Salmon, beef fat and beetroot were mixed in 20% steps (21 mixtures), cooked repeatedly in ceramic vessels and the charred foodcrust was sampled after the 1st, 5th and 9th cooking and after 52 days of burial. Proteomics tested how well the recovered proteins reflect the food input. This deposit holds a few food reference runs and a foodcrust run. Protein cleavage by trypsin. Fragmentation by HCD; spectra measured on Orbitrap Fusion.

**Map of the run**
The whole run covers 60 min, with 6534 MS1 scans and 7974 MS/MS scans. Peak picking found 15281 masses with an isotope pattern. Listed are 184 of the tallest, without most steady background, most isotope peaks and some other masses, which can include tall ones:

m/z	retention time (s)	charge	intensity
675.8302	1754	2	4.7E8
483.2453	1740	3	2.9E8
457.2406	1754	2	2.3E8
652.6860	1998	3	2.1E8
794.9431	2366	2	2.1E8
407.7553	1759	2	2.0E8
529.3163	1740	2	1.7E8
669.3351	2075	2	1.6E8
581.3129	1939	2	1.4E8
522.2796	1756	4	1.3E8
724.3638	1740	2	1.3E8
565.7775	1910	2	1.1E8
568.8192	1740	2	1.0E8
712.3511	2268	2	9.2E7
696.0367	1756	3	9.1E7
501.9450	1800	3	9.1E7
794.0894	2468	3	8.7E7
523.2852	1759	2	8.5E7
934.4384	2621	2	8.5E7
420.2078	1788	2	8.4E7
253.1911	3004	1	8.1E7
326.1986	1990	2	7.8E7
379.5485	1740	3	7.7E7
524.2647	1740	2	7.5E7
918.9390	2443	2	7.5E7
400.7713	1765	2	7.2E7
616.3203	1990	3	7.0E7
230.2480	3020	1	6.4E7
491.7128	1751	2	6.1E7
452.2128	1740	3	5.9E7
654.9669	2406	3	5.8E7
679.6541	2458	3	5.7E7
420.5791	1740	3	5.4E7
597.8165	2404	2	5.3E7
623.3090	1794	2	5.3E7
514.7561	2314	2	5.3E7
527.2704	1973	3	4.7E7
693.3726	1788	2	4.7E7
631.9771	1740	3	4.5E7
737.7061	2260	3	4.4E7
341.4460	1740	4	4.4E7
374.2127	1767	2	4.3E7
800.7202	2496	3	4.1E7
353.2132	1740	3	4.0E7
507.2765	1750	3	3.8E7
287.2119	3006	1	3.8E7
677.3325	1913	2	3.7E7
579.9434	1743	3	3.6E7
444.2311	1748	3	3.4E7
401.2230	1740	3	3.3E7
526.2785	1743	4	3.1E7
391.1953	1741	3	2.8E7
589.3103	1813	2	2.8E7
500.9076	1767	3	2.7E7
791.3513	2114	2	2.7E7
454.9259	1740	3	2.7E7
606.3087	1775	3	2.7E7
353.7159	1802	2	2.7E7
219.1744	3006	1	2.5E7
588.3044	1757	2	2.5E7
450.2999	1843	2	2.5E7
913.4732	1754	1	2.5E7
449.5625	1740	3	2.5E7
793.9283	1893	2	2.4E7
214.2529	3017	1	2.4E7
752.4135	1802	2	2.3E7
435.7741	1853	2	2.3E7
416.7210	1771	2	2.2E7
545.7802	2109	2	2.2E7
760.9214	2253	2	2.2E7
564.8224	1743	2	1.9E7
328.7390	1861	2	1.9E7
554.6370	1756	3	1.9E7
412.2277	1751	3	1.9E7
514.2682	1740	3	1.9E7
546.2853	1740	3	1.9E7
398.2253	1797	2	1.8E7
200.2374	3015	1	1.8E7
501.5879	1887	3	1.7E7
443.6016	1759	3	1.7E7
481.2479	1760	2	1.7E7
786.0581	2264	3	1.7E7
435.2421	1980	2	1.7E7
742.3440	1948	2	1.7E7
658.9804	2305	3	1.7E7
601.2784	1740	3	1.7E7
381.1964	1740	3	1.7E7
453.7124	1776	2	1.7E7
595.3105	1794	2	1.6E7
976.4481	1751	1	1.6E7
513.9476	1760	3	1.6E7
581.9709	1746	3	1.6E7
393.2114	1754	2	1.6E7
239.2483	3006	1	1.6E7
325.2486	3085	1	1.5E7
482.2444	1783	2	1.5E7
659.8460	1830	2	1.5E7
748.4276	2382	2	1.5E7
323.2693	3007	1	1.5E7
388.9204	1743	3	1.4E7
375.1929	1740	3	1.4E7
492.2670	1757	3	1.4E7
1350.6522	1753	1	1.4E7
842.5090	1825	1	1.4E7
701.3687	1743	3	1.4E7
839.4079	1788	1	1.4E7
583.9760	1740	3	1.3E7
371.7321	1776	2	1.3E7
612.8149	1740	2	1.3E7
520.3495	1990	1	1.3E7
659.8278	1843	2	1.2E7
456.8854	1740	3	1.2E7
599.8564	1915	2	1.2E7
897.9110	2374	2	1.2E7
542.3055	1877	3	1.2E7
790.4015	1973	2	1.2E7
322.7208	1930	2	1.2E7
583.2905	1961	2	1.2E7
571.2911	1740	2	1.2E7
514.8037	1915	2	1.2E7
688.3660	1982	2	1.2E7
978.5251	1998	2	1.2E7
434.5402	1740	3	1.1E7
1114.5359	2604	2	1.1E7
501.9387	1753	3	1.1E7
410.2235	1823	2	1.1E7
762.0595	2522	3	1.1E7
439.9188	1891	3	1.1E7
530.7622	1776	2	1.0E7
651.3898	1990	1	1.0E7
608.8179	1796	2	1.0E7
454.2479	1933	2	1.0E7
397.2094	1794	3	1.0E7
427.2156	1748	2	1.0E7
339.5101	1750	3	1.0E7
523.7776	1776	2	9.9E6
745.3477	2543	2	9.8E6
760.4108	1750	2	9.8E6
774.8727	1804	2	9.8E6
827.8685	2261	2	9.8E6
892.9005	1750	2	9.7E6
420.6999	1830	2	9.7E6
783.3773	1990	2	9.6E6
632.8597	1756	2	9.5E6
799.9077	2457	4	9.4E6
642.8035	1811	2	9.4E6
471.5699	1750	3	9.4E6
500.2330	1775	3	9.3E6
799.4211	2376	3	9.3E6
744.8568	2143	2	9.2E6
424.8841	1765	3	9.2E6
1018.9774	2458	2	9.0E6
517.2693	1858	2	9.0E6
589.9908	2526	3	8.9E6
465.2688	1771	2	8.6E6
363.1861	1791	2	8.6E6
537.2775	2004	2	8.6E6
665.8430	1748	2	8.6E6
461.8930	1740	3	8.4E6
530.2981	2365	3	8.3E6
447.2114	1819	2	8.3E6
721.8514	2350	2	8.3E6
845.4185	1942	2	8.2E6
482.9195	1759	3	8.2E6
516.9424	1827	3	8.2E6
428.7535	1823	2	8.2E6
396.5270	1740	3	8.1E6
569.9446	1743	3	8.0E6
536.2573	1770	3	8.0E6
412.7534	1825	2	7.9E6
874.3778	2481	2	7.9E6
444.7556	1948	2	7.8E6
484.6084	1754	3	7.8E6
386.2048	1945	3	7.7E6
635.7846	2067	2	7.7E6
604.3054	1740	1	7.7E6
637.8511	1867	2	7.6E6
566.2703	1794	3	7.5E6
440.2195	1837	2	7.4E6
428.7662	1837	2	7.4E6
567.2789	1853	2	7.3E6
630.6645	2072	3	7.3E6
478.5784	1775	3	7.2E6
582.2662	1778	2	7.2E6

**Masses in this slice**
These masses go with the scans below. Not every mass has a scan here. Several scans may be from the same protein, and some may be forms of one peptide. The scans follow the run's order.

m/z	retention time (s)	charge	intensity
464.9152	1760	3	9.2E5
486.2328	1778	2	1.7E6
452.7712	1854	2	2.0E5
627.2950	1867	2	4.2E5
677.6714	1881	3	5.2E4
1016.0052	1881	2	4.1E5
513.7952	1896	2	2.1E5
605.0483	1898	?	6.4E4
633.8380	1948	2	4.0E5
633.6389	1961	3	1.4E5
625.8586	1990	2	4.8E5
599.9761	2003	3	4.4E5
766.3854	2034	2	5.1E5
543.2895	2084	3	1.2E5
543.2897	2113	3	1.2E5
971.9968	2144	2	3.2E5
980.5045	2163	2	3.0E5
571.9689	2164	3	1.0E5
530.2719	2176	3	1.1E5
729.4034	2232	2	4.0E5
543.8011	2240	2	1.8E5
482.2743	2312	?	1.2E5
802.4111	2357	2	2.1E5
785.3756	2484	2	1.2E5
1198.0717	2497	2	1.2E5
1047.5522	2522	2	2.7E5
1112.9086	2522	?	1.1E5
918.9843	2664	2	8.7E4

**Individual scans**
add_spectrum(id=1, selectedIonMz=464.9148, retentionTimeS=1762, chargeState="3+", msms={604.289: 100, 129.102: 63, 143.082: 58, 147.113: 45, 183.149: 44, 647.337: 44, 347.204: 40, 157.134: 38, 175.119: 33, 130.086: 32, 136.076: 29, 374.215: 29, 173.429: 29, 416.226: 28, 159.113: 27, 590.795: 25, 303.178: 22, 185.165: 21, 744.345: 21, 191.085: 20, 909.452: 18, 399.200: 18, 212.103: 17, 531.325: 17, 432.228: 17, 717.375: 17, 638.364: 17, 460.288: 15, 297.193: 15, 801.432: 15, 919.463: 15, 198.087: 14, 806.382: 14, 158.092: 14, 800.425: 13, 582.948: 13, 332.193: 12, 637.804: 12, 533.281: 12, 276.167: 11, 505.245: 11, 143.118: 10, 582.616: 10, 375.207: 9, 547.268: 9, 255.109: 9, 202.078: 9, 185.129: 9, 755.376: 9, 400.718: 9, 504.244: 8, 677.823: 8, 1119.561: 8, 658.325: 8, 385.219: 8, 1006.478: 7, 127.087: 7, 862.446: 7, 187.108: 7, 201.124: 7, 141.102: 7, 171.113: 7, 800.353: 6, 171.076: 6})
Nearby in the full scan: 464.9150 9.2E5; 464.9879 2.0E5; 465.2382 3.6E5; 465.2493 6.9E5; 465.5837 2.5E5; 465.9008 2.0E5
Fragment ions: y1 +K 147.113, y3 +PM 375.207, y4 +G 432.228, y6 +PE 658.325, y7 +P 755.376, y9 +PG 909.452, y10(2+) +R 533.281, y11(2+) +D 590.795, y12(2+) +L 647.337, b6 638.364, y1-H2O 129.102, y1-NH3 130.086, a2 185.165, internal LDR 385.219
Top hit: VLDRPGPPEGPMK
Confidence in the match: 0.99
Source protein: Titin isoform X1 (ttn.2, A0A1S3PNJ9, Salmo salar)

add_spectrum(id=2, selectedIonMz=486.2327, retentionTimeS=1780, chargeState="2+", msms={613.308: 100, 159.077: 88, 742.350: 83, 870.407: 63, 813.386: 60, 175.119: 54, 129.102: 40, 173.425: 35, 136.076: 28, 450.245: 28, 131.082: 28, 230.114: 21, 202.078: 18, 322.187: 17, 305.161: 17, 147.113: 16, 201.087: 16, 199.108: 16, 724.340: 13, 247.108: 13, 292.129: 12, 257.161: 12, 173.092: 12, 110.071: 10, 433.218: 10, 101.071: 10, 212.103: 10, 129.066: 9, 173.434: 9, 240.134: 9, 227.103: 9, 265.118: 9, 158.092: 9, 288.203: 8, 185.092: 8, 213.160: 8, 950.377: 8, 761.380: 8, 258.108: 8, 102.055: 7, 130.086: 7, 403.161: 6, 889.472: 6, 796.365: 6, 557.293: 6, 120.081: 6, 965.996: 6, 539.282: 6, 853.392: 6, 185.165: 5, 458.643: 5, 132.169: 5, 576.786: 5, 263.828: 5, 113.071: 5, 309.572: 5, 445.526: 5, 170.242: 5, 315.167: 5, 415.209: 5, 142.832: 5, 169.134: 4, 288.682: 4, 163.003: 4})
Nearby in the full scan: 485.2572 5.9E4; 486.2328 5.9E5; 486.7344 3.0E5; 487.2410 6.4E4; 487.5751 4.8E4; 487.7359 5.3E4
Fragment ions: y1 +R 175.119, y2 +F 322.187, y3 +Q 450.245, y4 +Y 613.308, y5 +E 742.350, y6 +A 813.386, y7 +G 870.407, b2 +TG 159.077, b3 +A 230.114, y1-NH3 158.092, y2-NH3 305.161, y3-NH3 433.218, y5-H2O 724.340, y6-NH3 796.365, y7-NH3 853.392, b3-H2O 212.103, a2 131.082, internal GA 129.066, internal AE-CO 173.092, internal AE 201.087, internal GAE 258.108, internal YQ 292.129, Imm-Q 101.071, Imm-E 102.055, Imm-F 120.081, Imm-Y 136.076
Top hit: TGAEYQFR
Confidence in the match: 0.99
Source protein: Titin isoform X1 (ttn.2, A0A1S3PNJ9, Salmo salar)

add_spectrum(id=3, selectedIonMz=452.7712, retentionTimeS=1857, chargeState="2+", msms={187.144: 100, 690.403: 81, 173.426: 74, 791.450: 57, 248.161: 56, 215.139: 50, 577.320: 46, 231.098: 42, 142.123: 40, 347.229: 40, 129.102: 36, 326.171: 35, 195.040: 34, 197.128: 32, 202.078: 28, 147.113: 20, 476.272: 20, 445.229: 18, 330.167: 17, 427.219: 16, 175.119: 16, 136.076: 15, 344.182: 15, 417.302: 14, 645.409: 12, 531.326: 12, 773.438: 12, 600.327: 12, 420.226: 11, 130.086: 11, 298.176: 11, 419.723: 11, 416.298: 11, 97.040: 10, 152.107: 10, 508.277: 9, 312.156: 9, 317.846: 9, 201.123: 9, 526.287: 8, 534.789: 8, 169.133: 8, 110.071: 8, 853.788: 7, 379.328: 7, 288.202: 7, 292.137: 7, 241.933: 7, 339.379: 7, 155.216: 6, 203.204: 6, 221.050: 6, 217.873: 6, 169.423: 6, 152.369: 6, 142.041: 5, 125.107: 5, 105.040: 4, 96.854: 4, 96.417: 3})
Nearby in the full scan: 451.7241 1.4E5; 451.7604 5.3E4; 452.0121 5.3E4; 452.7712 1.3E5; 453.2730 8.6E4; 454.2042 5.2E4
Fragment ions: y1 +K 147.113, y2 +T 248.161, y3 +V 347.229, y4 +E 476.272, y5 +T 577.320, y6 +L 690.403, y7 +T 791.450, b2 +IT 215.139, y1-H2O 129.102, y1-NH3 130.086, y7-H2O 773.438, b2-H2O 197.128, a2 187.144, internal VT 201.123, internal TE 231.098, internal TEV-H2O 312.156, internal LTE-H2O 326.171, internal TEV 330.167, internal LTE 344.182, internal TLTE 445.229
Top hit: ITLTEVTK
Confidence in the match: 0.99
Source protein: Titin isoform X1 (ttn.2, A0A1S3PNJ9, Salmo salar)

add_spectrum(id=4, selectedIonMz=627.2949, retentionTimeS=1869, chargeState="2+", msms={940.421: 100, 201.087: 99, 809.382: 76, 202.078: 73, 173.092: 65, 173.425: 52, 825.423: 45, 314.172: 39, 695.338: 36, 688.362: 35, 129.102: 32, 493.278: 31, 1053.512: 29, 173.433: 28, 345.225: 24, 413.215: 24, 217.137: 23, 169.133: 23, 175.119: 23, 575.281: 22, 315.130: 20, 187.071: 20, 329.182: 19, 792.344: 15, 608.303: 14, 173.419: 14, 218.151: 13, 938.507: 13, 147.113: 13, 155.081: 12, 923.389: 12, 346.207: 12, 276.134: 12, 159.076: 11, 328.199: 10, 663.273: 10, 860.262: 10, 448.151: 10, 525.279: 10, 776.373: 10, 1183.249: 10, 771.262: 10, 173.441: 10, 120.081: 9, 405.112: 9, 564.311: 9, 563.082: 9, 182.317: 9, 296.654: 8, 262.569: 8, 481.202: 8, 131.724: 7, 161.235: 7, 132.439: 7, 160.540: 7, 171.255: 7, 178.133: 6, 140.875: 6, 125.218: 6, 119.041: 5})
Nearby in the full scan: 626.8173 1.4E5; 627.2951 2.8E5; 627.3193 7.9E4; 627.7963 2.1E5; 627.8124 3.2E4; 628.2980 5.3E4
Fragment ions: y1 +K 147.113, y2 +A 218.151, y3 +Q 346.207, y4 +F 493.278, y5 +D 608.303, y6 +S 695.338, y7 +N 809.382, y8 +M 940.421, y9 +I 1053.512, b2 +AE 201.087, b3 +I 314.172, y1-H2O 129.102, y3-H2O 328.199, y3-NH3 329.182, y8-NH3 923.389, a2 173.092, internal FQ 276.134, internal MNSD 448.151, Imm-F 120.081
Top hit: AEIMNSDFQAK
Confidence in the match: 0.99
Source protein: Titin isoform X1 (ttn.2, A0A1S3PNJ9, Salmo salar)

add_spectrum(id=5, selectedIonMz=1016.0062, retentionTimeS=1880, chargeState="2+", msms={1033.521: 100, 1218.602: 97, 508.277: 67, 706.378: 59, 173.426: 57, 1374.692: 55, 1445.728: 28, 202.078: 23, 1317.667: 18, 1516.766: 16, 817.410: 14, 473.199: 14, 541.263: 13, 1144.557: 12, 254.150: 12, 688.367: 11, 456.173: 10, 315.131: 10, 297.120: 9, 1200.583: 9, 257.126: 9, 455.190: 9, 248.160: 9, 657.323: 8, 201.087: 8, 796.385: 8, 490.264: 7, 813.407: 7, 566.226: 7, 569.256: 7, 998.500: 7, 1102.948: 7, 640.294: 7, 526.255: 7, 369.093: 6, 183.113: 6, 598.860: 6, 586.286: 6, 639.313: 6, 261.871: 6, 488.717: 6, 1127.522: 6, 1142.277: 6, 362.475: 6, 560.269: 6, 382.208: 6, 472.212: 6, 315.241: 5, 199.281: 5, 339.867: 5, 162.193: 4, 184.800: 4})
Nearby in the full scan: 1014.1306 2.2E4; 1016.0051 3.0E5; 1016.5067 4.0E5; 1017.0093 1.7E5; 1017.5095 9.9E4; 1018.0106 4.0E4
Fragment ions: y2 +TK 248.160, y4 +PY 508.277, y6 +PT 706.378, y9 +PTE 1033.521, y11 +GQ 1218.602, y12 +V 1317.667, y13 +G 1374.692, y14 +A 1445.728, y15 +A 1516.766, b6 586.286, b7 +A 657.323, b9 +GV 813.407, b11 +GQ 998.500, y4-H2O 490.264, y6-H2O 688.367, y7-H2O 817.410, y10-NH3 1144.557, y11-H2O 1200.583, b2-H2O 183.113, b3-H2O 254.150, b6-NH3 569.256, b7-H2O 639.313, b7-NH3 640.294, b9-NH3 796.385, internal AE 201.087, internal NAA 257.126, internal AEN-H2O 297.120, internal AEN 315.131, internal VGQP 382.208, internal PTEPT 526.255, internal PTPYT 560.269
Top hit: LSAENAAGVGQPTEPTPYTK
Confidence in the match: 0.90
Source protein: Titin isoform X1 (ttn.2, A0A1S3PNJ9, Salmo salar)

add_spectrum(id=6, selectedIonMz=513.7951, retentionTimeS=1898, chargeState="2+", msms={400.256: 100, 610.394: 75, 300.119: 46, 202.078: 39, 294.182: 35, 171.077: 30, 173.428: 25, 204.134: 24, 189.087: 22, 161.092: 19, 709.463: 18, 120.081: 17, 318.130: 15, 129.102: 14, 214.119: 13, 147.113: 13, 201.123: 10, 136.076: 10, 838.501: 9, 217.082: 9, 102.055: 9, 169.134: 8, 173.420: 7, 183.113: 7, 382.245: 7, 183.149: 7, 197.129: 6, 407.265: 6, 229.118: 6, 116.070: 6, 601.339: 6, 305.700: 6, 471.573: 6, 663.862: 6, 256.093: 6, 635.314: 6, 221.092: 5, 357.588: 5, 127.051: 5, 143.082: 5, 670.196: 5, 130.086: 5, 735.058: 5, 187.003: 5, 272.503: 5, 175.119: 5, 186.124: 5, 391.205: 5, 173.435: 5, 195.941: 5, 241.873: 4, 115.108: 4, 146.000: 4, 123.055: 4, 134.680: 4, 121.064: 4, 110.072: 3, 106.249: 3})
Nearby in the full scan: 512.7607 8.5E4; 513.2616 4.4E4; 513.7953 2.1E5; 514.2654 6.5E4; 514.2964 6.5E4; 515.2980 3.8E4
Fragment ions: y1 +K 147.113, y2 +G 204.134, y4 +PV 400.256, y6 +PL 610.394, y6(2+) 305.700, y7 +V 709.463, y8 +E 838.501, b2 +TS 189.087, b3 +E 318.130, y1-H2O 129.102, y1-NH3 130.086, y2-H2O 186.124, y4-H2O 382.245, b2-H2O 171.077, b3-H2O 300.119, a2 161.092, internal VP-CO 169.134, internal VP 197.129, internal EV-CO 201.123, internal SE 217.082, internal EV 229.118, internal VPLP 407.265, Imm-E 102.055
Top hit: TSEVPLPVGK
Confidence in the match: 0.99
Source protein: Titin isoform X1 (ttn.2, A0A1S3PNJ9, Salmo salar)

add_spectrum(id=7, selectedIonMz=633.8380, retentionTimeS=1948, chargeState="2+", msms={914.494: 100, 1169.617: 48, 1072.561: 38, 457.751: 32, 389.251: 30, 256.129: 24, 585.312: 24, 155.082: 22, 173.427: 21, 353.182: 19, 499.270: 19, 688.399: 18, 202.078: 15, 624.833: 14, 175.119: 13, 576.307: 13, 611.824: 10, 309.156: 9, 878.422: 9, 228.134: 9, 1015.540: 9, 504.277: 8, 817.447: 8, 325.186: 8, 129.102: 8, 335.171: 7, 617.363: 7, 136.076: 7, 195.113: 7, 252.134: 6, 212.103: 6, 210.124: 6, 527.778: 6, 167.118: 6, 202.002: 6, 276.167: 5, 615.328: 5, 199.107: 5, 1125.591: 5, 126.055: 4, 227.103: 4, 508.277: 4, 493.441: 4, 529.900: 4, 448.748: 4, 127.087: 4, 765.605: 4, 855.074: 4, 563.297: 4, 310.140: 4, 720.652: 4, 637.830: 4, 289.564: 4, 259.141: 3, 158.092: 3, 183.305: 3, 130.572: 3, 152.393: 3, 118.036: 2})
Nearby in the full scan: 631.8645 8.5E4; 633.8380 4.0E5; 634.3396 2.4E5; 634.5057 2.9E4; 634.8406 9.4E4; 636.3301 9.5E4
Fragment ions: y1 +R 175.119, y2 +T 276.167, y3 +I 389.251, y4 +D 504.277, y5 +I 617.363, y6 +A 688.399, y7 +E 817.447, y8 +P 914.494, y8(2+) 457.751, y9 +T 1015.540, y9(2+) 508.277, y10 +G 1072.561, y11 +P 1169.617, y11(2+) 585.312, b2 +PP 195.113, b3 +G 252.134, b4 +T 353.182, b9 878.422, y1-NH3 158.092, y2-NH3 259.141, y8-H2O(2+) 448.748, y9-H2O(2+) 499.270, y10-H2O(2+) 527.778, y11-H2O(2+) 576.307, b4-H2O 335.171, a2 167.118, a4 325.186, precursor-H2O(2+) 624.833, internal PG-CO 127.087, internal PG 155.082, internal TP 199.107, internal PE 227.103, internal PGT 256.129
Top hit: PPGTPEAIDITR
Confidence in the match: 0.99
Source protein: Titin isoform X1 (ttn.2, A0A1S3PNJ9, Salmo salar)

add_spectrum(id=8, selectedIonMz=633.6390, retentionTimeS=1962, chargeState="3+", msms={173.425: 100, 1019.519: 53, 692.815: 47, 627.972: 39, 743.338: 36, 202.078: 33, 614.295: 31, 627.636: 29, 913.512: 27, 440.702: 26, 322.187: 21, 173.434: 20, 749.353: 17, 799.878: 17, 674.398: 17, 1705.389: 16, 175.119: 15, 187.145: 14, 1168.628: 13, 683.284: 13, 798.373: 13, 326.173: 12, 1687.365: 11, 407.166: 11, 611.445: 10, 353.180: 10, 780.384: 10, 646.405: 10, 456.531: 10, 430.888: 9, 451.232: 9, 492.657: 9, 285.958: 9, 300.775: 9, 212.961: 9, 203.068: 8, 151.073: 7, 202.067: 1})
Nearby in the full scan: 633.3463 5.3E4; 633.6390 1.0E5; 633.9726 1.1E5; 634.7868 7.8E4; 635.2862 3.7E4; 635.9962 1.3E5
Fragment ions: y1 +R 175.119, y2 +F 322.187, y3 +E 451.232, y4 +Y 614.295, y5 +E 743.338, y6(2+) +H 440.702, y13(2+) 798.373, b6 674.398, b9 +TED 1019.519, a6 646.405, precursor-H2O(3+) 627.636, precursor-NH3(3+) 627.972
Top hit: FRVTGLTEDHEYEFR
Confidence in the match: 0.99
Source protein: Titin isoform X1 (ttn.2, A0A1S3PNJ9, Salmo salar)

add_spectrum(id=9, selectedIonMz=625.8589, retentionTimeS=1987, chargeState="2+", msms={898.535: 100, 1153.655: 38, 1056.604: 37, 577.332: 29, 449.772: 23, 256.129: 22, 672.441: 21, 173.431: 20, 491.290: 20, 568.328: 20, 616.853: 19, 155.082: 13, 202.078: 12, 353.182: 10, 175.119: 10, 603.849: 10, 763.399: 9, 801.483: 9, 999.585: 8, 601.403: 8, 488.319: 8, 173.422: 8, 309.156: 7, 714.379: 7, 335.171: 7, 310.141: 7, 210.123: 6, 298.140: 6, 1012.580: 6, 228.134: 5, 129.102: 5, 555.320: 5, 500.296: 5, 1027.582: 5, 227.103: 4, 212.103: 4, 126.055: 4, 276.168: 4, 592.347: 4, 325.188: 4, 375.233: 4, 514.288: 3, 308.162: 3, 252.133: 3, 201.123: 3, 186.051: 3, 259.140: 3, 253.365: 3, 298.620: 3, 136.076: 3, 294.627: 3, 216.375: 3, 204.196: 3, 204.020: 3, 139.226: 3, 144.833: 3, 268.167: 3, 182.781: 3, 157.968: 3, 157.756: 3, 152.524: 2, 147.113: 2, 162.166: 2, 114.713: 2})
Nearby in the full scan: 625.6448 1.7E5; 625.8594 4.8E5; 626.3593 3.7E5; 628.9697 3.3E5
Fragment ions: y1 +R 175.119, y2 +T 276.168, y3 +V 375.233, y4 +I 488.319, y5 +I 601.403, y6 +A 672.441, y7 +E 801.483, y8 +P 898.535, y8(2+) 449.772, y9 +T 999.585, y9(2+) 500.296, y10 +G 1056.604, y11 +P 1153.655, y11(2+) 577.332, b3 +PPG 252.133, b4 +T 353.182, b8 763.399, y2-NH3 259.140, y9-H2O(2+) 491.290, y11-H2O(2+) 568.328, b4-H2O 335.171, a4 325.188, precursor-H2O(2+) 616.853, internal PG 155.082, internal VT 201.123, internal PE 227.103, internal PGT 256.129, internal PEA 298.140
Top hit: PPGTPEAIIVTR
Confidence in the match: 0.99
Source protein: Titin isoform X1 (ttn.2, A0A1S3PNJ9, Salmo salar)

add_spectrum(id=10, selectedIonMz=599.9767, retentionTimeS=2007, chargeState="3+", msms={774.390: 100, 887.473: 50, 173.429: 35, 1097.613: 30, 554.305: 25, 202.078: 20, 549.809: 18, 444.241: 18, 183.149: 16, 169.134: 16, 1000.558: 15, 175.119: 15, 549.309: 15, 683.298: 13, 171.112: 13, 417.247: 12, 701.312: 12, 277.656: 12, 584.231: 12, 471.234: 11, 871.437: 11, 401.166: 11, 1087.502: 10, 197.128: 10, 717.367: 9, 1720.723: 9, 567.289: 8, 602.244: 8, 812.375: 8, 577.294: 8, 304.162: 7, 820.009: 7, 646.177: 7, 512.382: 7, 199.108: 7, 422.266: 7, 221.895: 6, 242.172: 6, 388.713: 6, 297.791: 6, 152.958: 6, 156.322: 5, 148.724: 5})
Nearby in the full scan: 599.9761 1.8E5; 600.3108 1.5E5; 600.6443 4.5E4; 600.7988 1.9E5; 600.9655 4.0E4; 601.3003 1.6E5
Fragment ions: y1 +R 175.119, y2 +E 304.162, y3 +L 417.247, y4 +H 554.305, y4(2+) 277.656, y5 +Y 717.367, y6 +G 774.390, y7 +L 887.473, y7(2+) 444.241, y8 +I 1000.558, y9 +P 1097.613, y9(2+) 549.309, b2 +VP 197.128, b8 701.312, b8-H2O 683.298, a2 169.134, internal LG 171.112, internal PT 199.108, internal PTSD 401.166, internal LGYH 471.234, y9(2+) isotope 549.809
Top hit: VPTSDGGSPILGYHLER
Confidence in the match: 0.99
Source protein: Titin isoform X1 (ttn.2, A0A1S3PNJ9, Salmo salar)

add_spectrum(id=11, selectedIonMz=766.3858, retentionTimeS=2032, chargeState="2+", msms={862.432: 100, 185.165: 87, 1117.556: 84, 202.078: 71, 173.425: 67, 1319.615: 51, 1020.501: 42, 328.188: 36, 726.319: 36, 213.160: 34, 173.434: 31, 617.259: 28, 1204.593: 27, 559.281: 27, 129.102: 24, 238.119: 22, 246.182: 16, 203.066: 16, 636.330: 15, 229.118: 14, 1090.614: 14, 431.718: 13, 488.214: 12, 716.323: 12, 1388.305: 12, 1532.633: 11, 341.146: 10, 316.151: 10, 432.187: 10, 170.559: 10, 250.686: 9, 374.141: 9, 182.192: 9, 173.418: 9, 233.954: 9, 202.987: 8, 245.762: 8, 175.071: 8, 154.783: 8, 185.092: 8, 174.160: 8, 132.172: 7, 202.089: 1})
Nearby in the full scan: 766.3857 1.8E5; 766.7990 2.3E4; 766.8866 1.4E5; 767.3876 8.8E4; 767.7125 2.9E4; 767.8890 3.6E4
Fragment ions: y2 +VK 246.182, y5 +NFE 636.330, y7 +PE 862.432, y7(2+) 431.718, y9 +SA 1020.501, y10 +P 1117.556, y10(2+) 559.281, y11 +S 1204.593, y12 +D 1319.615, b2 +VL 213.160, b3 +D 328.188, y1-H2O 129.102, a2 185.165, internal DS-CO 175.071, internal SP 185.092, internal DS 203.066, internal LD 229.118, internal LDS 316.151, internal PEN 341.146, internal PENF 488.214, internal PENFE 617.259, internal PENFEV 716.323
Top hit: VLDSPSAPENFEVK
Confidence in the match: 0.99
Source protein: Titin isoform X1 (ttn.2, A0A1S3PNJ9, Salmo salar)

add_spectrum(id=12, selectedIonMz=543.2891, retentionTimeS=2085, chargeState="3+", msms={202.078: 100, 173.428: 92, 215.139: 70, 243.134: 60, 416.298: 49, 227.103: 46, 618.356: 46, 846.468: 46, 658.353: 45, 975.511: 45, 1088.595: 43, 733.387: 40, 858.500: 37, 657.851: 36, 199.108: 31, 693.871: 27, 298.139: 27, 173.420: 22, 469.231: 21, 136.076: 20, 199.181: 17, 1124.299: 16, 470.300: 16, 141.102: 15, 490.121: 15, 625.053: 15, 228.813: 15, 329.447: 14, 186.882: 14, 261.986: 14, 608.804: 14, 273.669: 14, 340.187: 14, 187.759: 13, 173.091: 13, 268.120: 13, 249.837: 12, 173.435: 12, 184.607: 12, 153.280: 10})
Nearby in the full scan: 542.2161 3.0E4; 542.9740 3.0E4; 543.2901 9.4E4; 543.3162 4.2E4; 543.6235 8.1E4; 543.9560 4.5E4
Fragment ions: y3 +LRK 416.298, y5 +SD 618.356, y6 +D 733.387, y7 +L 846.468, y8 +E 975.511, y9 +I 1088.595, y11(2+) +PE 657.851, b2 +LE 243.134, a2 215.139, internal EAP 298.139, internal PEI 340.187, internal PEIE 469.231, y11(2+) isotope 658.353
Top hit: LEAPEIELDSDLRK
Confidence in the match: 0.50
Competing matches: IEAPEIELDSDLRK - 0.50
Source protein: Titin isoform X1 (ttn.2, A0A1S3PNJ9, Salmo salar)

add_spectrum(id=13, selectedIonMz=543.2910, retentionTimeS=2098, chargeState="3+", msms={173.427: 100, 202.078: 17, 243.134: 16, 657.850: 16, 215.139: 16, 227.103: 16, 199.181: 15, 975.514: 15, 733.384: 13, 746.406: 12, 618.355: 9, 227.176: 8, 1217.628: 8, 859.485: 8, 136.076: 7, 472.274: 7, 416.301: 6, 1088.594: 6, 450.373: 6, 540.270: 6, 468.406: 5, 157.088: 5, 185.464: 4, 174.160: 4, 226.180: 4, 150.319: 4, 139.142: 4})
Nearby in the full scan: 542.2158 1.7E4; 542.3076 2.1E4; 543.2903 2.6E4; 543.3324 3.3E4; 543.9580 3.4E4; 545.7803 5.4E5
Fragment ions: y3 +LRK 416.301, y5 +SD 618.355, y6 +D 733.384, y8 +EL 975.514, y9 +I 1088.594, y10 +E 1217.628, y11(2+) +P 657.850, b2 +LE 243.134, b5 +APE 540.270, a2 215.139
Top hit: LEAPEIELDSDLRK
Confidence in the match: 0.50
Competing matches: IEAPEIELDSDLRK - 0.50
Source protein: Titin isoform X1 (ttn.2, A0A1S3PNJ9, Salmo salar)

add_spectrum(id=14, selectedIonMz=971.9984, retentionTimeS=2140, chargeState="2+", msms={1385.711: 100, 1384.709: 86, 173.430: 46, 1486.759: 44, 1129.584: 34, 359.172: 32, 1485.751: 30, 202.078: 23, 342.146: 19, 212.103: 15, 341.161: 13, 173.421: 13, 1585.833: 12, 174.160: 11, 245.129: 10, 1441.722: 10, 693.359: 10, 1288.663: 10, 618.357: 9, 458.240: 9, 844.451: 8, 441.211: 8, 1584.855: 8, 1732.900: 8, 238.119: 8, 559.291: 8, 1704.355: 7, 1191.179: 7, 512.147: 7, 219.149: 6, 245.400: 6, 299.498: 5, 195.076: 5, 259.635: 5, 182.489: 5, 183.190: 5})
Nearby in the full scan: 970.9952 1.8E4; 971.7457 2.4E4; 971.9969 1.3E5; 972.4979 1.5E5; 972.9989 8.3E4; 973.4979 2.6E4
Fragment ions: y6 618.357, y8 +PE 844.451, y11 +PST 1129.584, y14 +PSA 1384.709, y15 +T 1485.751, b2 +NP 212.103, b3 +F 359.172, b4 +V 458.240, b5 +T 559.291, b2-NH3 195.076, b3-H2O 341.161, b3-NH3 342.146, b4-NH3 441.211, internal PF 245.129, y14 isotope 1385.711, y15 isotope 1486.759
Top hit: NPFVTPSAPSTPEASAITR
Confidence in the match: 0.90
Source protein: Titin isoform X1 (ttn.2, A0A1S3PNJ9, Salmo salar)

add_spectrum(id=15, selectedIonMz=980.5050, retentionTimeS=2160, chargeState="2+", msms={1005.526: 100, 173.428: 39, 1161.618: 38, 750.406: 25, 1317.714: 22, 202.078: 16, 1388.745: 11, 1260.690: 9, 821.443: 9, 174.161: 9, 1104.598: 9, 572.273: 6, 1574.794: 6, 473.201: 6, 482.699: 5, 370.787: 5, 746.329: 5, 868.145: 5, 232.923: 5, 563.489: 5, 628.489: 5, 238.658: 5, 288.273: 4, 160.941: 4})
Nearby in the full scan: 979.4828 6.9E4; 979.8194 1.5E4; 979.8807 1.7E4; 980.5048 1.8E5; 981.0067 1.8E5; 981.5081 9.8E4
Fragment ions: y6 750.406, y7 +A 821.443, y9 +PS 1005.526, y10 +V 1104.598, y11 +G 1161.618, y12 +V 1260.690, y13 +G 1317.714, y14 +A 1388.745, b6 572.273
Top hit: VSAENAAGVGVPSAPTEYIK
Confidence in the match: 0.90
Source protein: Titin isoform X1 (ttn.2, A0A1S3PNJ9, Salmo salar)

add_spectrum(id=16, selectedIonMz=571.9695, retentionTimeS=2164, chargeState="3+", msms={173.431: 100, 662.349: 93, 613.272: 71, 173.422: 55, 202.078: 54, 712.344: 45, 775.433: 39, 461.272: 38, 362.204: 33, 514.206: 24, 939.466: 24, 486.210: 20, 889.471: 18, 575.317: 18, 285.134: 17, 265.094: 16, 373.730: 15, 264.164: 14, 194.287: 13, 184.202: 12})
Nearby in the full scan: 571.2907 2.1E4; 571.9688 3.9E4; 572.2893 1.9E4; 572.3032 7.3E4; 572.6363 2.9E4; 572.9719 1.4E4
Fragment ions: y4 362.204, y5 +V 461.272, y6 +N 575.317, y7 +S 662.349, y8 +L 775.433, y9 +N 889.471, b6 613.272, b7 +V 712.344, b9 +LN 939.466, internal HF 285.134
Top hit: VDGGHFVLNLSNVGGTK
Confidence in the match: 0.99
Source protein: Titin isoform X1 (ttn.2, A0A1S3PNJ9, Salmo salar)

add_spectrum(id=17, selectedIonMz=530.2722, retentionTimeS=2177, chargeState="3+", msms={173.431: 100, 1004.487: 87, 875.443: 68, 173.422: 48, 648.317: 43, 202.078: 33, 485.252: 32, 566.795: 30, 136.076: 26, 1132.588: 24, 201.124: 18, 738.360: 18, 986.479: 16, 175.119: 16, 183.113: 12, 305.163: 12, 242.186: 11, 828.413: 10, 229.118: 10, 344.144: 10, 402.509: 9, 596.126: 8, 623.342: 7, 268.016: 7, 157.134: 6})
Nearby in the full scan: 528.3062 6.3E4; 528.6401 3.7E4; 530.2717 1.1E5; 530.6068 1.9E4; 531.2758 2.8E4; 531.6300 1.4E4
Fragment ions: y1 +R 175.119, y3 +YF 485.252, y4 +Y 648.317, y7 +GGI 875.443, y8 +E 1004.487, y9 +K 1132.588, y9(2+) 566.795, y10(2+) +L 623.342, y12(2+) +DD 738.360, b2 +ID 229.118, b3 +D 344.144, b8 828.413, y2-NH3 305.163, y8-H2O 986.479, a2 201.124, internal LK 242.186, Imm-Y 136.076
Top hit: IDDLKEGGIYYFR
Confidence in the match: 0.99
Source protein: Titin isoform X1 (ttn.2, A0A1S3PNJ9, Salmo salar)

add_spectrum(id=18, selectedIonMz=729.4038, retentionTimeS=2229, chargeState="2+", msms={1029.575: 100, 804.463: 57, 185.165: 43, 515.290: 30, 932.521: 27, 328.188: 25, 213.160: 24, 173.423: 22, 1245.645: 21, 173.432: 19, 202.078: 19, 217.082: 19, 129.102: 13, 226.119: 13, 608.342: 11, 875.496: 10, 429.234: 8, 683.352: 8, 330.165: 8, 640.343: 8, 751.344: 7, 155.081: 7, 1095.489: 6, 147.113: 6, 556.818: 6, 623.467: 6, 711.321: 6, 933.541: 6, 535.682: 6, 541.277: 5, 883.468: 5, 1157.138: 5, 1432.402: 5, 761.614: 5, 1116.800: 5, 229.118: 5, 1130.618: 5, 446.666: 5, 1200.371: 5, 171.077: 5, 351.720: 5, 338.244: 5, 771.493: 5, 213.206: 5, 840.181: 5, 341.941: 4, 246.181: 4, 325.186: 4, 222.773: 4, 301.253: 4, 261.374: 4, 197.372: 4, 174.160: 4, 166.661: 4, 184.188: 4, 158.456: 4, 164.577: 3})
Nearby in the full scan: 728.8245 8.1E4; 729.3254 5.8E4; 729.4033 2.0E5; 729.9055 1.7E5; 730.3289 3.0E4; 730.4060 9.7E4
Fragment ions: y1 +K 147.113, y2 +V 246.181, y5 +NFT 608.342, y7 +PV 804.463, y8 +A 875.496, y9 +G 932.521, y10 +P 1029.575, y10(2+) 515.290, y11 +T 1130.618, y12 +D 1245.645, b2 +VL 213.160, b3 +D 328.188, b4 +T 429.234, y1-H2O 129.102, a2 185.165, internal PG 155.081, internal DT 217.082, internal PGA 226.119, internal LD 229.118, internal GAPV 325.186, internal LDT 330.165
Top hit: VLDTPGAPVNFTVK
Confidence in the match: 0.99
Source protein: Titin isoform X1 (ttn.2, A0A1S3PNJ9, Salmo salar)

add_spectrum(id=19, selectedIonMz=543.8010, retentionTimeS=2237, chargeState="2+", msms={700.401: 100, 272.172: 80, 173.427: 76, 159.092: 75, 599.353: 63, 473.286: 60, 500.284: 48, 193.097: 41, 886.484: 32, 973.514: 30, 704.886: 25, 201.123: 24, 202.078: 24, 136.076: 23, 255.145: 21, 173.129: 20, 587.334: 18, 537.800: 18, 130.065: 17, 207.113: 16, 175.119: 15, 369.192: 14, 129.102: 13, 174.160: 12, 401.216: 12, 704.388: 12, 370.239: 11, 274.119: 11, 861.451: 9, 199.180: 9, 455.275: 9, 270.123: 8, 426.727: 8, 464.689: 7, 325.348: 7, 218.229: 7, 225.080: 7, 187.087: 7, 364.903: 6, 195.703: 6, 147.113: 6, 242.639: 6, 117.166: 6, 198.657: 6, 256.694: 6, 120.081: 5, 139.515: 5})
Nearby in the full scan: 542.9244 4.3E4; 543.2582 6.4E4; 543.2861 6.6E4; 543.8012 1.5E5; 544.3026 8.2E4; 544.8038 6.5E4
Fragment ions: y1 +R 175.119, y2 +P 272.172, y3 +E 401.216, y4 +V 500.284, y5 +V 599.353, y6 +T 700.401, y7 +W 886.484, y8 +S 973.514, b2 +LS 201.123, y2-NH3 255.145, b3-H2O 369.192, a2 173.129, internal SW 274.119, Imm-W 159.092
Top hit: LSWTVVEPR
Confidence in the match: 0.99
Source protein: Titin isoform X1 (ttn.2, A0A1S3PNJ9, Salmo salar)

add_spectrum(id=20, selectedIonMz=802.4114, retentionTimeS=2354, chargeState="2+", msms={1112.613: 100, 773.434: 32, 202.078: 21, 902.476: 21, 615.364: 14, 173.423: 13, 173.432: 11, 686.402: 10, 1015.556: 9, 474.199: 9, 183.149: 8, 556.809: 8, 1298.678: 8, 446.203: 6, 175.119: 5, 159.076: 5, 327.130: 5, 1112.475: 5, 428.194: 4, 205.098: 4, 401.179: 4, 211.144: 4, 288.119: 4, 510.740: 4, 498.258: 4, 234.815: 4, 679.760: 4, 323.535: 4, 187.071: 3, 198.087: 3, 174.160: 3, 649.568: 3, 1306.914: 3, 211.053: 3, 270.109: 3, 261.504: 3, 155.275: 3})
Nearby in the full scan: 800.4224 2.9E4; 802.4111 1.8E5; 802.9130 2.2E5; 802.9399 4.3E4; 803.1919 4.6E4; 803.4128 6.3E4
Fragment ions: y1 +R 175.119, y5 615.364, y6 +A 686.402, y7 +S 773.434, y8 +E 902.476, y9 +L 1015.556, y10 +P 1112.613, y10(2+) 556.809, b2 +FG 205.098, b5-H2O 474.199, internal GT 159.076, internal PL-CO 183.149, internal GE 187.071, internal PL 211.144, internal TGE-H2O 270.109, internal TGE 288.119, internal PLESA 498.258
Top hit: FGTGEPLESAPVIMR
Confidence in the match: 0.99
Source protein: Titin isoform X1 (ttn.2, A0A1S3PNJ9, Salmo salar)

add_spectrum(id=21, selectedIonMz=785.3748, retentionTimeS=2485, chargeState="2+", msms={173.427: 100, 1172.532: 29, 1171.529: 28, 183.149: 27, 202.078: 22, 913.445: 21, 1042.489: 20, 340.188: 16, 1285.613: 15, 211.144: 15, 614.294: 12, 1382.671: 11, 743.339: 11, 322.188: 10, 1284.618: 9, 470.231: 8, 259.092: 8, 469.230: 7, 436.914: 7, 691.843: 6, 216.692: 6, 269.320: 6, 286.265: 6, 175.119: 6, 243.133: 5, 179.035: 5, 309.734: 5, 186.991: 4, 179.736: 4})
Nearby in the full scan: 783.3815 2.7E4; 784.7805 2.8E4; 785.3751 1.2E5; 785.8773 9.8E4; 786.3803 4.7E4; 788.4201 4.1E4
Fragment ions: y1 +R 175.119, y2 +F 322.188, y4 +YE 614.294, y5 +E 743.339, y7 +GI 913.445, y8 +E 1042.489, y9 +E 1171.529, y10 +L 1284.618, internal PLE 340.188, internal PLEE 469.230, y9 isotope 1172.532
Top hit: STPLEEGIEYEFR
Confidence in the match: 0.99
Source protein: Titin isoform X1 (ttn.2, A0A1S3PNJ9, Salmo salar)

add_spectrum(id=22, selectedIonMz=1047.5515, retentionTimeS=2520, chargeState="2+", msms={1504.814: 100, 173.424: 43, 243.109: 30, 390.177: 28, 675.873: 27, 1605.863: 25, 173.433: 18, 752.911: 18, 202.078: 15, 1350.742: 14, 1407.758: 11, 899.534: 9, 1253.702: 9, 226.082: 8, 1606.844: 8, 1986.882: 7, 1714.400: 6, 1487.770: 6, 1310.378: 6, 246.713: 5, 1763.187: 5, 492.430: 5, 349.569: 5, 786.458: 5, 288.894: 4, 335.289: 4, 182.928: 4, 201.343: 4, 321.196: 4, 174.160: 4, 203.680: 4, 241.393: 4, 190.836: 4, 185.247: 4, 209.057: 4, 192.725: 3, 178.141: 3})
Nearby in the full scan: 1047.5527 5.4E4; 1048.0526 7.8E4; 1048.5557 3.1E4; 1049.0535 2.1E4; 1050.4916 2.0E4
Fragment ions: y8 899.534, y12 1350.742, y12(2+) 675.873, y13 +G 1407.758, y14 +P 1504.814, y14(2+) 752.911, y15 +T 1605.863, b2 +NQ 243.109, b3 +F 390.177, b2-NH3 226.082
Top hit: NQFVTPGPPQELEIANIAR
Confidence in the match: 0.99
Source protein: Titin isoform X1 (ttn.2, A0A1S3PNJ9, Salmo salar)

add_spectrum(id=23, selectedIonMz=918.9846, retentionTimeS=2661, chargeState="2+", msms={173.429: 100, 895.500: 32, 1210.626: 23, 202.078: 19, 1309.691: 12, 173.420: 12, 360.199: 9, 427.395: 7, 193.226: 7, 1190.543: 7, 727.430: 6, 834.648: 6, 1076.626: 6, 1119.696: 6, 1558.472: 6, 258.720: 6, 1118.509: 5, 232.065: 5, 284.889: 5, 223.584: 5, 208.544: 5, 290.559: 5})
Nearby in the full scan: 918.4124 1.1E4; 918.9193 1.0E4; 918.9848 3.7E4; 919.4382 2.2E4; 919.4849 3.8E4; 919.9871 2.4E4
Fragment ions: y4 360.199, y9 895.500, y11 +WE 1210.626, y12 +V 1309.691
Top hit: NSVNLVWEPPLIDGGAR
Confidence in the match: 0.90
Source protein: Titin isoform X1 (ttn.2, A0A1S3PNJ9, Salmo salar)

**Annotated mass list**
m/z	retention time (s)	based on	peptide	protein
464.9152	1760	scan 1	VLDRPGPPEGPMK	ttn.2
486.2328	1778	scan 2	TGAEYQFR	ttn.2
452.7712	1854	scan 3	ITLTEVTK	ttn.2
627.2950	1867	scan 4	AEIMNSDFQAK	ttn.2
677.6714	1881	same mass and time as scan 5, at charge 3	LSAENAAGVGQPTEPTPYTK	ttn.2
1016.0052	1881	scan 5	LSAENAAGVGQPTEPTPYTK	ttn.2
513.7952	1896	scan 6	TSEVPLPVGK	ttn.2
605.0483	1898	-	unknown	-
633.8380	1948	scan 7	PPGTPEAIDITR	ttn.2
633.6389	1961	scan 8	FRVTGLTEDHEYEFR	ttn.2
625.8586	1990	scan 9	PPGTPEAIIVTR	ttn.2
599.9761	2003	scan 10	VPTSDGGSPILGYHLER	ttn.2
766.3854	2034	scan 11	VLDSPSAPENFEVK	ttn.2
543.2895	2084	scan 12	LEAPEIELDSDLRK (I or L uncertain)	ttn.2
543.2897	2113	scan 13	LEAPEIELDSDLRK (I or L uncertain)	ttn.2
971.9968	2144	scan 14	NPFVTPSAPSTPEASAITR	ttn.2
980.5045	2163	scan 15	VSAENAAGVGVPSAPTEYIK	ttn.2
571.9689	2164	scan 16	VDGGHFVLNLSNVGGTK	ttn.2
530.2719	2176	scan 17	IDDLKEGGIYYFR	ttn.2
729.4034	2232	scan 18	VLDTPGAPVNFTVK	ttn.2
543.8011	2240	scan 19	LSWTVVEPR	ttn.2
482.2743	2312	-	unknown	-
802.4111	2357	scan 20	FGTGEPLESAPVIMR	ttn.2
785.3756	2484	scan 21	STPLEEGIEYEFR	ttn.2
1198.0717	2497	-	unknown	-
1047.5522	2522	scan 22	NQFVTPGPPQELEIANIAR	ttn.2
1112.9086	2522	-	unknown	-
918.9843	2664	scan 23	NSVNLVWEPPLIDGGAR	ttn.2

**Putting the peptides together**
- Scans 1, 2, 3, 4, 5, 6, 7, 8, 9, 10, 11, 12, 13, 14, 15, 16, 17, 18, 19, 20, 21, 22 and 23: 22 peptides of Titin isoform X1 (ttn.2, A0A1S3PNJ9, Salmo salar). These scans cover residues 21834-21841, 21929-21941, 21968-21979, 22117-22127, 22244-22277, 22323-22357, 22557-22570, 22575-22591, 22654-22671, 22972-22988, 23050-23061, 23219-23235, 23243-23255, 23292-23300, 23342-23360, 23421-23440, 23547-23560, 23640-23653 and 23704-23716 of its 31676 residues.